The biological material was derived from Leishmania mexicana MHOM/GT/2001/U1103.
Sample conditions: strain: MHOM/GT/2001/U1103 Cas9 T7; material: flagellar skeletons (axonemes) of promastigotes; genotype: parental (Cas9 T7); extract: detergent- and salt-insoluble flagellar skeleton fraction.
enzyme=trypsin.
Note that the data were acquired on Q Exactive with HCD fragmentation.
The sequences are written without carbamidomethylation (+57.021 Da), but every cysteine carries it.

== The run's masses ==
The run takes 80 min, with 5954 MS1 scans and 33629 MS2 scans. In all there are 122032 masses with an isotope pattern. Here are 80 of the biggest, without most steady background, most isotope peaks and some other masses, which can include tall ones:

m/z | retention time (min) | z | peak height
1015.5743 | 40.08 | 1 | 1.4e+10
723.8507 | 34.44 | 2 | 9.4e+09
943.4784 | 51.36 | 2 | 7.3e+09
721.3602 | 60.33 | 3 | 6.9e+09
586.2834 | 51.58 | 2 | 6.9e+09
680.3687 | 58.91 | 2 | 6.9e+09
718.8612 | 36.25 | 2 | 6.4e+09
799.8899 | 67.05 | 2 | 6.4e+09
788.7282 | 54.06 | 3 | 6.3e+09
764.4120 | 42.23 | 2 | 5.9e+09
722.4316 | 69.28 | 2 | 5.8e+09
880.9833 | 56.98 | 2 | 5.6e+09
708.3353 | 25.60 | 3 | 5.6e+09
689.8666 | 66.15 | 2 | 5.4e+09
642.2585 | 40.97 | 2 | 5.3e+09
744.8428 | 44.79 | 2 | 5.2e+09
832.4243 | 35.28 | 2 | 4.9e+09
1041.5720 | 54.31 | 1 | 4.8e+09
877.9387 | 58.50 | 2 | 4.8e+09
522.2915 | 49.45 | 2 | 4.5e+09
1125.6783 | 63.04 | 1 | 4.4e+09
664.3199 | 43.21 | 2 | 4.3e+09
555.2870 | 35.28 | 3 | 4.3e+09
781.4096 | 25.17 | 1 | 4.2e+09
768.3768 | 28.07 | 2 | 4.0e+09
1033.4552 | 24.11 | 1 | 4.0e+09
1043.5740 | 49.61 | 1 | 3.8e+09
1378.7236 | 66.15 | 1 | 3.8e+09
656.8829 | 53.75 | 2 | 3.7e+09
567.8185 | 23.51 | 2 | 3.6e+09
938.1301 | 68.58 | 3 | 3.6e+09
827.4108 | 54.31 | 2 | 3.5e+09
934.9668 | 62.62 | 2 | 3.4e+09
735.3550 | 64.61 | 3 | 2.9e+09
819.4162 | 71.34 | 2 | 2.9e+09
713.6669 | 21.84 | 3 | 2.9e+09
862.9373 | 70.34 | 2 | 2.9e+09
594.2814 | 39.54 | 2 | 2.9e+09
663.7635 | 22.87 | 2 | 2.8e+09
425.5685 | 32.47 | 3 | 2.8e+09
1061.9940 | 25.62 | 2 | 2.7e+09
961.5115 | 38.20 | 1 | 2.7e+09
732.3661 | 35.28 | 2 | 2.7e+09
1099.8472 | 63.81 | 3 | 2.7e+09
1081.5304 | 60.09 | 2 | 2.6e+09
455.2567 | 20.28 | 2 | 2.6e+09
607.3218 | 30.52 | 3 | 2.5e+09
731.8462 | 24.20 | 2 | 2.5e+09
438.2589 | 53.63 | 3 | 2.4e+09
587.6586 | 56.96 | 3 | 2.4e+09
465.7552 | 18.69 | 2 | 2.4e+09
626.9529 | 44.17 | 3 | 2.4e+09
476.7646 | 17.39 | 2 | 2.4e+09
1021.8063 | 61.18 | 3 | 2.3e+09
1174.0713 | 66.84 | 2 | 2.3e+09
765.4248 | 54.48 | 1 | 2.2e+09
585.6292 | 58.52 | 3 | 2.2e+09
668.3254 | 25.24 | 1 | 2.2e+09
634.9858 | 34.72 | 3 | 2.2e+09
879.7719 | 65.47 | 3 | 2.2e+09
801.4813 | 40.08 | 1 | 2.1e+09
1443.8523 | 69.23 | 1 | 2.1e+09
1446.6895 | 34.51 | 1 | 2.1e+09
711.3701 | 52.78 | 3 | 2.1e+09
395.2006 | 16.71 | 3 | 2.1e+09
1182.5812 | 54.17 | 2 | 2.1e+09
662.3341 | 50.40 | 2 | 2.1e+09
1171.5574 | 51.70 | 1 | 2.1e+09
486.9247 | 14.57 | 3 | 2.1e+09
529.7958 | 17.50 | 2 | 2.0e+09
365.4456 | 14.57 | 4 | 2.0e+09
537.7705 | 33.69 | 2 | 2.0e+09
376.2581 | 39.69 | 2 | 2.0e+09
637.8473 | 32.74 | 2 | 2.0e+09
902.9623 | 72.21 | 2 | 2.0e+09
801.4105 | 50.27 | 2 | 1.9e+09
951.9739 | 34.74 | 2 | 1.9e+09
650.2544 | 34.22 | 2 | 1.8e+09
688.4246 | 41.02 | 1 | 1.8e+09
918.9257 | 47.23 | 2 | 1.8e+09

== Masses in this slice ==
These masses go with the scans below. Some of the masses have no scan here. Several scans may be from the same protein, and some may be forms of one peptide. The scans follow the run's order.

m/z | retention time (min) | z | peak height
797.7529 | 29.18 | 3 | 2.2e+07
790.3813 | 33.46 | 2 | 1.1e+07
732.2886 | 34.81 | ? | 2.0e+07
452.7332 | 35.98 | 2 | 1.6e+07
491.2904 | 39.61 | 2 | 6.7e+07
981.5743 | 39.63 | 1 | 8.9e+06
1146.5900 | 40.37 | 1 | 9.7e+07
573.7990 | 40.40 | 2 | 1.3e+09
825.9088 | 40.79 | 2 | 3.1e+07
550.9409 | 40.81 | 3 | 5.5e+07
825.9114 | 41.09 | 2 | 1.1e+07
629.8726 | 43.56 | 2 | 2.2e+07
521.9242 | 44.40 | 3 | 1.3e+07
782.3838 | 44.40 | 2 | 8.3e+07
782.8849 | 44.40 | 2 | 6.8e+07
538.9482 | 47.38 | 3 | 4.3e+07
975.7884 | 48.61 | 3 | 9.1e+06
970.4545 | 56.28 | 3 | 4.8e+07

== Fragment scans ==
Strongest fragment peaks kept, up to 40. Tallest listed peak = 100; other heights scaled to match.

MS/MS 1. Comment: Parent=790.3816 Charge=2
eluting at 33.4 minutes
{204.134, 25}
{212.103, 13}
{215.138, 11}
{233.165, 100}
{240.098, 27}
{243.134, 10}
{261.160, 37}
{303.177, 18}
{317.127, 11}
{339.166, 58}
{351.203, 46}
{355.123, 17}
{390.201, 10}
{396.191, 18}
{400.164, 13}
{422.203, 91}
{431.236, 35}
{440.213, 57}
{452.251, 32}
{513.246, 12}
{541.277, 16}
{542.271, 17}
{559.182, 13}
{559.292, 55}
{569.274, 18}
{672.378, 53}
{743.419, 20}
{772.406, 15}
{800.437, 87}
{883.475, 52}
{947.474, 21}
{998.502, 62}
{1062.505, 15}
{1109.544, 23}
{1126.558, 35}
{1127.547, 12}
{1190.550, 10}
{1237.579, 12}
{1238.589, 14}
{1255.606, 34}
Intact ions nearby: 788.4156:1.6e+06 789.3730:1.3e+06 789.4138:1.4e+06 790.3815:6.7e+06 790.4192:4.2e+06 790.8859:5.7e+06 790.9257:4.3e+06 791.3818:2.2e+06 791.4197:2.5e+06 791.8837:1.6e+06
Call: FLEQDM[Oxidation]GALQQQR, 0.99
Annotation: 233.165 a2+; 261.160 b2+; 303.177 y2+; 390.201 b3+; 431.236 y3+; 542.271 y4-NH3+; 559.292 y4+; 672.378 y5+; 743.419 y6+; 800.437 y7+; 883.475 y8-CH4SO+; 947.474 y8+; 998.502 y9-CH4SO+; 1062.505 y9+; 1126.558 y10-CH4SO+; 1190.550 y10+; 1255.606 y11-CH4SO+

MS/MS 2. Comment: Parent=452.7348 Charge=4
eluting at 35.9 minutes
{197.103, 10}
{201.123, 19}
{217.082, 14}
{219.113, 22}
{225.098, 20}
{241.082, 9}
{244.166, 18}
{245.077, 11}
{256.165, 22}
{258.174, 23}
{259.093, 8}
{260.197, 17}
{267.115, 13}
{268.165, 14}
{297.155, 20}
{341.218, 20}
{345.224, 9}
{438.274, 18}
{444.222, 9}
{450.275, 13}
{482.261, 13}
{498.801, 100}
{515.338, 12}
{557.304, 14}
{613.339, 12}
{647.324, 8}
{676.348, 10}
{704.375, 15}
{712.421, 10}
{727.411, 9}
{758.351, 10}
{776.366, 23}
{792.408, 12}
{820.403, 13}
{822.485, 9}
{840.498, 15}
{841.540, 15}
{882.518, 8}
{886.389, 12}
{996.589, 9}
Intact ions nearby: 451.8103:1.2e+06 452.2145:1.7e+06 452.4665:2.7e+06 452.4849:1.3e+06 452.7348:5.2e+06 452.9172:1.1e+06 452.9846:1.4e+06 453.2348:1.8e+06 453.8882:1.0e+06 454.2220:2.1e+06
Call: EGGVDESHPGLVDLARR with an M+1 precursor, 0.60
Annotation: 258.174 y4++; 268.165 int PGL; 450.275 y8++; 482.261 int PGLVD; 498.801 y9++; 515.338 y4+; 613.339 y5-NH3+; 882.518 y8-NH3+; 996.589 y9+

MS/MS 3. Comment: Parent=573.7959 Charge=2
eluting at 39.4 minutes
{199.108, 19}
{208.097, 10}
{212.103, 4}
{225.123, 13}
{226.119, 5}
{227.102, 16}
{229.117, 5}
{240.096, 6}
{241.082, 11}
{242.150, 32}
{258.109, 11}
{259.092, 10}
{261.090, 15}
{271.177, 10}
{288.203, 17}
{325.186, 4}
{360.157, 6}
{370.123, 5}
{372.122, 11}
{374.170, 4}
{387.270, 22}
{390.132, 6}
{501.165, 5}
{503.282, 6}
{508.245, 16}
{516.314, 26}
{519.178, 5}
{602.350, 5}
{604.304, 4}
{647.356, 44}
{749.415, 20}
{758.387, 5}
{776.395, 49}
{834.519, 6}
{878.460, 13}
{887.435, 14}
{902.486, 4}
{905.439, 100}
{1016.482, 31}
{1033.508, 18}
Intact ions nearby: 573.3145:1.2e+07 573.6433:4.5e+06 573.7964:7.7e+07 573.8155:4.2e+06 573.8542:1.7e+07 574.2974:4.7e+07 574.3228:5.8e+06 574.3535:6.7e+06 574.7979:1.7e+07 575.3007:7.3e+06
Call: IQEEMEVLR, 0.99
Annotation: 225.123 b2-NH3+; 229.117 int EV; 240.096 int QE-H2O; 241.082 int EE-H2O; 242.150 b2+; 258.109 int QE; 259.092 int EE; 261.090 int EM; 271.177 y2-NH3+; 288.203 y2+; 360.157 int MEV; 372.122 int EEM-H2O; 387.270 y3+; 390.132 int EEM; 508.245 y8-H2O++; 516.314 y4+; 519.178 int EEME; 647.356 y5+; 758.387 y6-H2O+; 776.395 y6+; 887.435 y7-H2O+; 905.439 y7+; 1016.482 y8-NH3+; 1033.508 y8+

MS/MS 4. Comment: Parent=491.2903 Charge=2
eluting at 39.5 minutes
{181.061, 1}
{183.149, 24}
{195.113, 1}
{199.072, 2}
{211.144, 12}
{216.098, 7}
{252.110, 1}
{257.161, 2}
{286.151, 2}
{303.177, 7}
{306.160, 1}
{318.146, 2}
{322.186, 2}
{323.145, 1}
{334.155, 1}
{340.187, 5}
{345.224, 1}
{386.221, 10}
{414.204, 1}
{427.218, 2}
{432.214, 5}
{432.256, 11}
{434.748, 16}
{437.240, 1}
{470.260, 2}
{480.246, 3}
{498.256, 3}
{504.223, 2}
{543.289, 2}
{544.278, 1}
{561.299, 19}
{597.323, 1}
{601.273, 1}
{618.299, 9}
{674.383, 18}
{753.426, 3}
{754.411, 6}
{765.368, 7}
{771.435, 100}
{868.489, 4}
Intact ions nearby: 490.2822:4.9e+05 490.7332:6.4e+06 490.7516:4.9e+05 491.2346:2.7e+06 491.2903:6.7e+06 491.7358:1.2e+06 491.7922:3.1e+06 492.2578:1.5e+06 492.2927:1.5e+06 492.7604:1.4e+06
Call: LPPLESAVR, 0.99
Annotation: 183.149 a2+; 195.113 int PP; 211.144 b2+; 257.161 y2-NH3+; 340.187 int PLE; 345.224 y3+; 386.221 y7++; 427.218 int PLES; 432.256 y4+; 434.748 y8++; 437.240 int PPLE; 498.256 int PLESA; 543.289 y5-H2O+; 544.278 y5-NH3+; 561.299 y5+; 597.323 int PLESAV; 674.383 y6+; 753.426 y7-H2O+; 754.411 y7-NH3+; 771.435 y7+; 868.489 y8+

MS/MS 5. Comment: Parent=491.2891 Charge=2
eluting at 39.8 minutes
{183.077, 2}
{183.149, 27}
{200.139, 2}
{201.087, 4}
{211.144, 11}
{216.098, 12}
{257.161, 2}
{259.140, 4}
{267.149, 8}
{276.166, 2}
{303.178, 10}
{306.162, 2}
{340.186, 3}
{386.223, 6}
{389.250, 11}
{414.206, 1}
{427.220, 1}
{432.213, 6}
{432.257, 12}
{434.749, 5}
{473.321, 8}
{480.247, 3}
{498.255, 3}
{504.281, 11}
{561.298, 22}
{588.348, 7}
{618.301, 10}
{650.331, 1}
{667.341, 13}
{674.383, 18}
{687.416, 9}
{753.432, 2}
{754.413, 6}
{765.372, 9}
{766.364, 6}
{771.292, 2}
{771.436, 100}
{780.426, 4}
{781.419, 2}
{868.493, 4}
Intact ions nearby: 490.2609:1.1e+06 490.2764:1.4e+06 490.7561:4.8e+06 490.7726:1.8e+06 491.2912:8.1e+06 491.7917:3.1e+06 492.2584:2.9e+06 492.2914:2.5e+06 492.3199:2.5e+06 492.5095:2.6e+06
Same precursor as scan 4 and at about the same time. Shared peaks include scan 4's b2+, y4+, y5+, y6+, y7+, y7++, y8+ and y8++.
Call: LPPLESAVR, 0.99
Annotation: 183.149 a2+; 211.144 b2+; 257.161 y2-NH3+; 340.186 int PLE; 386.223 y7++; 427.220 int PLES; 432.257 y4+; 434.749 y8++; 498.255 int PLESA; 561.298 y5+; 674.383 y6+; 753.432 y7-H2O+; 754.413 y7-NH3+; 771.436 y7+; 868.493 y8+

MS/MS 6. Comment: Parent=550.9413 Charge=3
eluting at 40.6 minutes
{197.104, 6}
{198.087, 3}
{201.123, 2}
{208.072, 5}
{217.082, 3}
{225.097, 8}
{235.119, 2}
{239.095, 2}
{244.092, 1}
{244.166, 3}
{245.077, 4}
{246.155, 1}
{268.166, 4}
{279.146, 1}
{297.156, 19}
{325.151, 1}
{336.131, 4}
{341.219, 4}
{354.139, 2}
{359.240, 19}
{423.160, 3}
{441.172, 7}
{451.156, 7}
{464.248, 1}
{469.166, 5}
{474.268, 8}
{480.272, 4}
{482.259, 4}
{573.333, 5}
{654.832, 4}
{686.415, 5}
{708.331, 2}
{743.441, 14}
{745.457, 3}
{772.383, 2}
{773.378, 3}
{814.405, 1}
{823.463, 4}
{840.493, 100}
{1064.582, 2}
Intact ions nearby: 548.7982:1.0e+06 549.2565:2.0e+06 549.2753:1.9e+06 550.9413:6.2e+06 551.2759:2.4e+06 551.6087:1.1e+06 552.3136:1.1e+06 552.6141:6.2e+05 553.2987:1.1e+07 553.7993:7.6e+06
Call: EGGVDESHPGLVDLAR, 0.99
Annotation: 197.104 int SH-CO; 217.082 int ES; 225.097 int SH; 235.119 int HP; 244.092 b3+; 245.077 int DE; 246.155 y2+; 268.166 int PGL; 325.151 b4-H2O+; 336.131 int ESH-H2O; 354.139 int ESH; 359.240 y3+; 469.166 int DESH; 474.268 y4+; 480.272 y9-H2O++; 482.259 int PGLVD; 573.333 y5+; 654.832 y12++; 686.415 y6+; 743.441 y7+; 823.463 y8-NH3+; 840.493 y8+; 1064.582 y10+

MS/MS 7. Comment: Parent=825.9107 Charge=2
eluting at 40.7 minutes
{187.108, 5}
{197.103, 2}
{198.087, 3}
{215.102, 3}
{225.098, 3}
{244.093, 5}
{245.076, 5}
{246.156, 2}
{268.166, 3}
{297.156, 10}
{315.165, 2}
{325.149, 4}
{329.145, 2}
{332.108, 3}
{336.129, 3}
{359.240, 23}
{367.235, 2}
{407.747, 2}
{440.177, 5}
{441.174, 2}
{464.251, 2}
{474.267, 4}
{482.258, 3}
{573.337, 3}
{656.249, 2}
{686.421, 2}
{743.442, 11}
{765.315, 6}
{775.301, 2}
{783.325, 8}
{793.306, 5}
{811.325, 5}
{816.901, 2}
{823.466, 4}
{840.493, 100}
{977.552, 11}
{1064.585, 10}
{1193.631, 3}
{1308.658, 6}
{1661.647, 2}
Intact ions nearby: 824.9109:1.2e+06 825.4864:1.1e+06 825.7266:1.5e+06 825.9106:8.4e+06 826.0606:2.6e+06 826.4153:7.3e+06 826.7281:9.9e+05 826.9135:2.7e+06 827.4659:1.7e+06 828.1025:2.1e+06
Same neutral mass as scan 6, at another charge and at about the same time. The peaks in common include scan 6's y2+, y3+, y4+, y5+, y6+, y7+, y8+ and y10+.
Call: EGGVDESHPGLVDLAR, 0.99
Annotation: 187.108 int VD-CO; 197.103 int SH-CO; 215.102 int VD; 225.098 int SH; 244.093 b3+; 245.076 int DE; 246.156 y2+; 268.166 int PGL; 325.149 b4-H2O+; 329.145 int GGVD; 332.108 int DES; 359.240 y3+; 367.235 int PGLV; 440.177 b5-H2O+; 474.267 y4+; 482.258 int PGLVD; 573.337 y5+; 656.249 b7-H2O+; 686.421 y6+; 743.442 y7+; 783.325 a8+; 793.306 b8-H2O+; 811.325 b8+; 816.901 prec-H2O++; 823.466 y8-NH3+; 840.493 y8+; 977.552 y9+; 1064.585 y10+; 1193.631 y11+; 1308.658 y12+

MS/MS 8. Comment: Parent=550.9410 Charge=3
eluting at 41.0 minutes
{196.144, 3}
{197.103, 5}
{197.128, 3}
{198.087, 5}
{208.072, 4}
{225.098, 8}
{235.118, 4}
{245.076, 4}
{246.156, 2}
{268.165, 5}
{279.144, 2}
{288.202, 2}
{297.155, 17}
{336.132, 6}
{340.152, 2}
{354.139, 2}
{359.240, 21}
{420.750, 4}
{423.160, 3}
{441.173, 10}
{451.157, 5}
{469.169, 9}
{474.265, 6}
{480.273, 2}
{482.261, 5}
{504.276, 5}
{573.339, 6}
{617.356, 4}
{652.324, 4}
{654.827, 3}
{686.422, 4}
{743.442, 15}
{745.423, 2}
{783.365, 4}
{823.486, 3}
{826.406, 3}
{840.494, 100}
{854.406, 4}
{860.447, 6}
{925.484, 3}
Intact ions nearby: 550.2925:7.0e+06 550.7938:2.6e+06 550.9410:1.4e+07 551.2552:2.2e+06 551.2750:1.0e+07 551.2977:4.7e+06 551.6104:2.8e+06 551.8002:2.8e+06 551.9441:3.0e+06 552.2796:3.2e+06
Same precursor as scan 6 and at about the same time. Shared peaks include scan 6's y2+, y3+, y4+, y5+, y6+, y7+, y8+ and y12++.
Call: EGGVDESHPGLVDLAR, 0.99
Annotation: 197.103 int SH-CO; 225.098 int SH; 235.118 int HP; 245.076 int DE; 246.156 y2+; 268.165 int PGL; 336.132 int ESH-H2O; 354.139 int ESH; 359.240 y3+; 420.750 y8++; 469.169 int DESH; 474.265 y4+; 480.273 y9-H2O++; 482.261 int PGLVD; 573.339 y5+; 654.827 y12++; 686.422 y6+; 743.442 y7+; 840.494 y8+

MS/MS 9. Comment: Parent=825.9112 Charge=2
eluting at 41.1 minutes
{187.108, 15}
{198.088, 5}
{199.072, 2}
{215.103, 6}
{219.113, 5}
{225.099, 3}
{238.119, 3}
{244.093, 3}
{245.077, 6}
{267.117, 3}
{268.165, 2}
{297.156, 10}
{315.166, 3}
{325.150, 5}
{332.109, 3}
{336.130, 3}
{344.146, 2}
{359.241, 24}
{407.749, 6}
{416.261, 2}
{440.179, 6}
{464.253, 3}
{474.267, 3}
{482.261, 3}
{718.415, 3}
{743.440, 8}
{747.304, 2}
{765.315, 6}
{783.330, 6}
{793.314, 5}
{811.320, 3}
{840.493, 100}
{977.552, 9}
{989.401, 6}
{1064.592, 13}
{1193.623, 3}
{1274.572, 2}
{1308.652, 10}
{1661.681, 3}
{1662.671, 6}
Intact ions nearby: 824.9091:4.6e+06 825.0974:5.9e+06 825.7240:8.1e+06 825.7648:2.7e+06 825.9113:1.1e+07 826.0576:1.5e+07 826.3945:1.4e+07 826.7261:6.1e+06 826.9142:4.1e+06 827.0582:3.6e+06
Same precursor as scan 7 and at about the same time. Shared peaks include scan 7's y3+, y4+, y7+, y8+, y9+, y10+, y11+ and y12+.
Call: EGGVDESHPGLVDLAR, 0.99
Annotation: 187.108 int VD-CO; 215.103 int VD; 225.099 int SH; 244.093 b3+; 245.077 int DE; 268.165 int PGL; 325.150 b4-H2O+; 332.109 int DES; 344.146 int VDE; 359.241 y3+; 440.179 b5-H2O+; 474.267 y4+; 482.261 int PGLVD; 743.440 y7+; 783.330 a8+; 793.314 b8-H2O+; 811.320 b8+; 840.493 y8+; 977.552 y9+; 1064.592 y10+; 1193.623 y11+; 1274.572 b13-H2O+; 1308.652 y12+

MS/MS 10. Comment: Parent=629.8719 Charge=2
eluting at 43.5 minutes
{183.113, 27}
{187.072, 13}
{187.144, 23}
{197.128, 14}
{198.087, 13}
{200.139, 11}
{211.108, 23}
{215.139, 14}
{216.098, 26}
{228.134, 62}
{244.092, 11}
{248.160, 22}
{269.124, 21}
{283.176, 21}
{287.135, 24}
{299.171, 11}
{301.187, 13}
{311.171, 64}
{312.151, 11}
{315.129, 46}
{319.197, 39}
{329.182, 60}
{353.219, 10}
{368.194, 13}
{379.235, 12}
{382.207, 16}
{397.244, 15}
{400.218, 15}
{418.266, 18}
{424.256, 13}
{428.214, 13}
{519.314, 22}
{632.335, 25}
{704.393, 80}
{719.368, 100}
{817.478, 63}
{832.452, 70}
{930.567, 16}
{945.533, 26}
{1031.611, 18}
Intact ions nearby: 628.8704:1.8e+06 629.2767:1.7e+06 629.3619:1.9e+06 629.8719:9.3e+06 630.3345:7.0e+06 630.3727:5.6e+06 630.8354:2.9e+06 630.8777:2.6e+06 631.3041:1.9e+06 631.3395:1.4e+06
Call: LNTLLGQTVATK, 0.99
Annotation: 187.144 int TL-CO; 197.128 int TL-H2O; 198.087 int NT-H2O; 200.139 a2+; 211.108 b2-NH3+; 215.139 int TL; 216.098 int NT; 228.134 b2+; 248.160 y2+; 269.124 int GQT-H2O; 287.135 int GQT; 299.171 int LGQ; 301.187 a3+; 311.171 b3-H2O+; 319.197 y3+; 329.182 b3+; 400.218 int LGQT; 418.266 y4+; 424.256 b4-H2O+; 519.314 y5+; 704.393 y7+; 817.478 y8+; 930.567 y9+; 1031.611 y10+

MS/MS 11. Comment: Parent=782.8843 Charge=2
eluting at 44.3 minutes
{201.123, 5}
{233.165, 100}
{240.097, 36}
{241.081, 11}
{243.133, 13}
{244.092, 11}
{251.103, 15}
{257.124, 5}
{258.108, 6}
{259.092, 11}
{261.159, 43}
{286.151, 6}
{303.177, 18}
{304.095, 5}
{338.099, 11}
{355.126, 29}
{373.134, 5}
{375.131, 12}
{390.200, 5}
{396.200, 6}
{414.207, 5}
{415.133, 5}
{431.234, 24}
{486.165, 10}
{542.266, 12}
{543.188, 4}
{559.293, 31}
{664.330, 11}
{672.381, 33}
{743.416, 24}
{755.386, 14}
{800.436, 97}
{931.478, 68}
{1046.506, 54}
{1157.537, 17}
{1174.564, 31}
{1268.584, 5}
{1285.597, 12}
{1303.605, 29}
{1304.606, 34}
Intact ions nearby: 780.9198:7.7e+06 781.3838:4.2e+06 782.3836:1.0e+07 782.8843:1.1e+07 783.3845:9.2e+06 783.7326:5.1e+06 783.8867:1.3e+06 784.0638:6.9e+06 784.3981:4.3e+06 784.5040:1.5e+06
Call: FLEQDMGALQQQR with an M+1 precursor, 0.99
Annotation: 233.165 a2+; 240.097 int EQ-H2O; 243.133 int LE; 244.092 int QD; 257.124 int QQ; 258.108 int EQ; 261.159 b2+; 286.151 y2-NH3+; 303.177 y2+; 304.095 int DMG; 355.126 int EQD-H2O; 373.134 int EQD; 375.131 int QDM; 390.200 b3+; 414.207 y3-NH3+; 431.234 y3+; 542.266 y4-NH3+; 559.293 y4+; 672.381 y5+; 743.416 y6+; 800.436 y7+; 931.478 y8+; 1046.506 y9+; 1157.537 y10-NH3+; 1174.564 y10+; 1285.597 y11-H2O+; 1303.605 y11+; 1304.606 y11+ isotope

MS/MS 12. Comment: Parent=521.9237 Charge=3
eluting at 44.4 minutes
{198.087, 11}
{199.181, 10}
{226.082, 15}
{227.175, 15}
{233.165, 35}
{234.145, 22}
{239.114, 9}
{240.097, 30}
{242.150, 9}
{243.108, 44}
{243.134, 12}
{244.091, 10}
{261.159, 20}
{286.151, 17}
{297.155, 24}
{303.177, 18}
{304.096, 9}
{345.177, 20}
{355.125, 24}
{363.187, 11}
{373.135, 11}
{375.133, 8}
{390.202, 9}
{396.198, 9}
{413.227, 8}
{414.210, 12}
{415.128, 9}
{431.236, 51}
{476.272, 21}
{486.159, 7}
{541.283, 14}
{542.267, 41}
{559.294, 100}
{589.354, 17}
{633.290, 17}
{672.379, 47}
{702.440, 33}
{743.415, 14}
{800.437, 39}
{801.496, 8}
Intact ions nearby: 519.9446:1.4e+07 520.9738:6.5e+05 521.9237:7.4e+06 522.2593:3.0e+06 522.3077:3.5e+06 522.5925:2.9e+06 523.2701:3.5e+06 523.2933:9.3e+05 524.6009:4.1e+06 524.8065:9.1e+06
Compared with scan 1, the neutral mass is about 16.00 Da lighter. The peaks in common include scan 1's b2+, b3+, y2+, y3+, y4+, y5+, y6+ and y7+.
Call: FLEQDMGALQQQR, 0.99
Annotation: 233.165 a2+; 242.150 int LQ; 243.134 int LE; 244.091 int QD; 261.159 b2+; 286.151 y2-NH3+; 303.177 y2+; 304.096 int DMG; 355.125 int EQD-H2O; 373.135 int EQD; 375.133 int QDM; 390.202 b3+; 413.227 y3-H2O+; 414.210 y3-NH3+; 431.236 y3+; 541.283 y4-H2O+; 542.267 y4-NH3+; 559.294 y4+; 633.290 b5+; 672.379 y5+; 743.415 y6+; 800.437 y7+
Probable second peptide in the scan: GNAVLLIESK (2+), giving 234.145 y2+; 243.108 b3+; 363.187 y3+; 476.272 y4+; 589.354 y5+; 702.440 y6+

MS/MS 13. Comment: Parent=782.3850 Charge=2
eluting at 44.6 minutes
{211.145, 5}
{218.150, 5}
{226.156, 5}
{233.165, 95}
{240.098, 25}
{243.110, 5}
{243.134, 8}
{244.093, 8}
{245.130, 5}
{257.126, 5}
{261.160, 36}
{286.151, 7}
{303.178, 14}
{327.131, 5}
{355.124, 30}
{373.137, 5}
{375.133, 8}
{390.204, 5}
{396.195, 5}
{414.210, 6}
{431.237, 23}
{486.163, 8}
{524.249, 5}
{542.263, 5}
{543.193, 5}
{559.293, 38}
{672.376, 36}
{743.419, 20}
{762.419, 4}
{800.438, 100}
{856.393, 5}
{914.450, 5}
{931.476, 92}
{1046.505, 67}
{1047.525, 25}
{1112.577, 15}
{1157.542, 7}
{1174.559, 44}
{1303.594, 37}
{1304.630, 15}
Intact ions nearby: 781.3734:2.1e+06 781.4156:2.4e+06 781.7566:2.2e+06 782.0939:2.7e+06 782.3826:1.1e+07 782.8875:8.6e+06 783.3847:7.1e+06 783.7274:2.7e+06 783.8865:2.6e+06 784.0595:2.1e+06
The same neutral mass as scan 12, at another charge and at about the same time. Shared peaks include that scan's b2+, b3+, y2+, y3+, y4+, y5+, y6+ and y7+.
Call: FLEQDMGALQQQR, 0.99
Annotation: 233.165 a2+; 243.134 int LE; 244.093 int QD; 257.126 int QQ; 261.160 b2+; 286.151 y2-NH3+; 303.178 y2+; 355.124 int EQD-H2O; 373.137 int EQD; 375.133 int QDM; 390.204 b3+; 414.210 y3-NH3+; 431.237 y3+; 542.263 y4-NH3+; 559.293 y4+; 672.376 y5+; 743.419 y6+; 800.438 y7+; 914.450 y8-NH3+; 931.476 y8+; 1046.505 y9+; 1157.542 y10-NH3+; 1174.559 y10+; 1303.594 y11+

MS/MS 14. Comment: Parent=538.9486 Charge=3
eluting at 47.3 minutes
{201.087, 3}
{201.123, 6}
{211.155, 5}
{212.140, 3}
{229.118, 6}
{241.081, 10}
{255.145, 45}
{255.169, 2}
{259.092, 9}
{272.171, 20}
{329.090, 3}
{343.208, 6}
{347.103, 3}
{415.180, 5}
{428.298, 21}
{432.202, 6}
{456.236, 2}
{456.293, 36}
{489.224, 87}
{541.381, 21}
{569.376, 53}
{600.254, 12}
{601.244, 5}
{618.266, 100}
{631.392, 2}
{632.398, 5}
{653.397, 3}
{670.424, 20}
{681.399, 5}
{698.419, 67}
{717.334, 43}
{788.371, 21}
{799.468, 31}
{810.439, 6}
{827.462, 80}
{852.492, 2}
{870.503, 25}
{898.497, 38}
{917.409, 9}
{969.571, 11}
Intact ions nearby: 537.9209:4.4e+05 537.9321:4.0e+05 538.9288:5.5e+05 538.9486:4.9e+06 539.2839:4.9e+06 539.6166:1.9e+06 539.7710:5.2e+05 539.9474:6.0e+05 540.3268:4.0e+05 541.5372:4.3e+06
Call: RVSLLEEAVEGCPR, 0.99
Annotation: 201.087 int EA; 201.123 int SL; 229.118 int VE; 241.081 int EE-H2O; 255.145 y2-NH3+; 259.092 int EE; 272.171 y2+; 329.090 int EGC-H2O; 343.208 b3+; 347.103 int EGC; 415.180 y3-NH3+; 428.298 a4+; 432.202 y3+; 456.293 b4+; 489.224 y4+; 541.381 a5+; 569.376 b5+; 600.254 y5-H2O+; 601.244 y5-NH3+; 618.266 y5+; 670.424 a6+; 698.419 b6+; 717.334 y6+; 788.371 y7+; 799.468 a7+; 810.439 b7-NH3+; 827.462 b7+; 870.503 a8+; 898.497 b8+; 917.409 y8+

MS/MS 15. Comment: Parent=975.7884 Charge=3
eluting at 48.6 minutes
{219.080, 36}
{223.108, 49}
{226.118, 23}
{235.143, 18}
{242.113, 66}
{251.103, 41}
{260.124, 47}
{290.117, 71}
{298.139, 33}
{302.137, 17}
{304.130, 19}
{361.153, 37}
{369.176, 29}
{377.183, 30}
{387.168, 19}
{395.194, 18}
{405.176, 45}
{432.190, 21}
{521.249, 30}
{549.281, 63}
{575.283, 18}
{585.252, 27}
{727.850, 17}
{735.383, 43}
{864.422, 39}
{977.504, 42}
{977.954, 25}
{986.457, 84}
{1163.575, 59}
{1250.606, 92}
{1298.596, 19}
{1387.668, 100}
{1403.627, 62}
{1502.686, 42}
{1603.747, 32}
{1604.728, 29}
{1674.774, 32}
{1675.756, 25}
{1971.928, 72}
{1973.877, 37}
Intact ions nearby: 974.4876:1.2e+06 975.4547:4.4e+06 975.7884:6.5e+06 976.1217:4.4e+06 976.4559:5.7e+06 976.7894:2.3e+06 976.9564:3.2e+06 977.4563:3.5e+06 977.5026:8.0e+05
Call: TASYVAAM[Oxidation]AAPAEATDHSGEIETLSGAMR with an M+1 precursor, 0.90
Annotation: 219.080 int AM[Oxidation]; 223.108 int SY-CO; 242.113 b3-H2O+; 251.103 int SY; 260.124 b3+; 290.117 int AAM[Oxidation]; 298.139 int PAE; 302.137 int EAT; 361.153 int AAM[Oxidation]A; 369.176 int APAE; 387.168 int M[Oxidation]AAP; 405.176 b4-H2O+; 521.249 y5+; 575.283 b6-H2O+; 585.252 int PAEATD; 735.383 y7+; 864.422 y8+; 977.504 y9+; 977.954 y19-NH3++; 986.457 y19++; 1163.575 y11+; 1250.606 y12+; 1387.668 y13+; 1403.627 y28-NH3++; 1502.686 y14+; 1603.747 y15+; 1674.774 b17+; 1971.928 y19+

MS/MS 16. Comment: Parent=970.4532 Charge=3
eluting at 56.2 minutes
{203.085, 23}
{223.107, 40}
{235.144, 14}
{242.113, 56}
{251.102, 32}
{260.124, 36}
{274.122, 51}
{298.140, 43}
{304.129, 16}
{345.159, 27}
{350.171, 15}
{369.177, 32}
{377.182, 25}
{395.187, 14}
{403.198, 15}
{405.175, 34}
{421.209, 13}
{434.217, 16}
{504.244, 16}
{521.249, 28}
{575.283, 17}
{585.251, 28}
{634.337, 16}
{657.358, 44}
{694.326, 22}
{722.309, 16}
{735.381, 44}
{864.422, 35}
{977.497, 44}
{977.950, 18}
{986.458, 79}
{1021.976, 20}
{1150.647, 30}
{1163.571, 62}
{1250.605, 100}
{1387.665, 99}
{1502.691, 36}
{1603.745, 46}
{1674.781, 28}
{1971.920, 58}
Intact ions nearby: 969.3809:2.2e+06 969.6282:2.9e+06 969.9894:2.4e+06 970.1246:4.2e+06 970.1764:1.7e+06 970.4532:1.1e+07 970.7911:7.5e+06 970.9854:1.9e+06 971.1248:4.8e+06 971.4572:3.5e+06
Call: TASYVAAMAAPAEATDHSGEIETLSGAMR with an M+1 precursor, 0.99
Annotation: 203.085 int AM; 223.107 int SY-CO; 242.113 b3-H2O+; 251.102 int SY; 260.124 b3+; 274.122 int AAM; 298.140 int PAE; 345.159 int AAMA; 350.171 int SYV; 369.177 int APAE; 405.175 b4-H2O+; 421.209 int ASYV; 434.217 y4+; 504.244 b5-H2O+; 521.249 y5+; 575.283 b6-H2O+; 585.251 int PAEATD; 634.337 y6+; 735.381 y7+; 864.422 y8+; 977.950 y19-NH3++; 986.458 y19++; 1021.976 y20++; 1163.571 y11+; 1250.605 y12+; 1387.665 y13+; 1502.691 y14+; 1603.745 y15+; 1674.781 y16+; 1971.920 y19+

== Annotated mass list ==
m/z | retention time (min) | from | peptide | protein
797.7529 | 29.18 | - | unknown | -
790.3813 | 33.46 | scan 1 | FLEQDM[Oxidation]GALQQQR | Uncharacterized protein (E9ALX2)
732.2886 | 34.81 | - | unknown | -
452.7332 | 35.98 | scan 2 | EGGVDESHPGLVDLARR with an M+1 precursor (uncertain) | Uncharacterized protein (E9ALX2), if the peptide is right
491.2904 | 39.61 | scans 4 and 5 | LPPLESAVR | Uncharacterized protein (E9ALX2)
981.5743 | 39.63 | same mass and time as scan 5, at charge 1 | LPPLESAVR | Uncharacterized protein (E9ALX2)
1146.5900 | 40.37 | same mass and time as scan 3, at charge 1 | IQEEMEVLR | Uncharacterized protein (E9ALX2)
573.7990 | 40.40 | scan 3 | IQEEMEVLR | Uncharacterized protein (E9ALX2)
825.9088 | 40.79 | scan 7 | EGGVDESHPGLVDLAR | Uncharacterized protein (E9ALX2)
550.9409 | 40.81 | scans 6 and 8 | EGGVDESHPGLVDLAR | Uncharacterized protein (E9ALX2)
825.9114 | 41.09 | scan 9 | EGGVDESHPGLVDLAR | Uncharacterized protein (E9ALX2)
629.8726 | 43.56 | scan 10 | LNTLLGQTVATK | Uncharacterized protein (E9ALX2)
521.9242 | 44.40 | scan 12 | FLEQDMGALQQQR | Uncharacterized protein (E9ALX2)
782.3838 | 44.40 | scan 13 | FLEQDMGALQQQR | Uncharacterized protein (E9ALX2)
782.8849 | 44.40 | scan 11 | FLEQDMGALQQQR with an M+1 precursor | Uncharacterized protein (E9ALX2)
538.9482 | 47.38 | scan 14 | RVSLLEEAVEGCPR | Uncharacterized protein (E9ALX2)
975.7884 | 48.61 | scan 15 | TASYVAAM[Oxidation]AAPAEATDHSGEIETLSGAMR with an M+1 precursor | Uncharacterized protein (E9ALX2)
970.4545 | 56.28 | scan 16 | TASYVAAMAAPAEATDHSGEIETLSGAMR with an M+1 precursor | Uncharacterized protein (E9ALX2)

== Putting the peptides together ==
- Scans 1, 3, 4, 5, 6, 7, 8, 9, 10, 11, 12, 13, 14, 15 and 16: 7 peptides of Uncharacterized protein (LMXM_08_29_1000, E9ALX2). These scans cover residues 199-207, 231-281 and 314-355 of its 628 residues. Scan 2 may belong here too.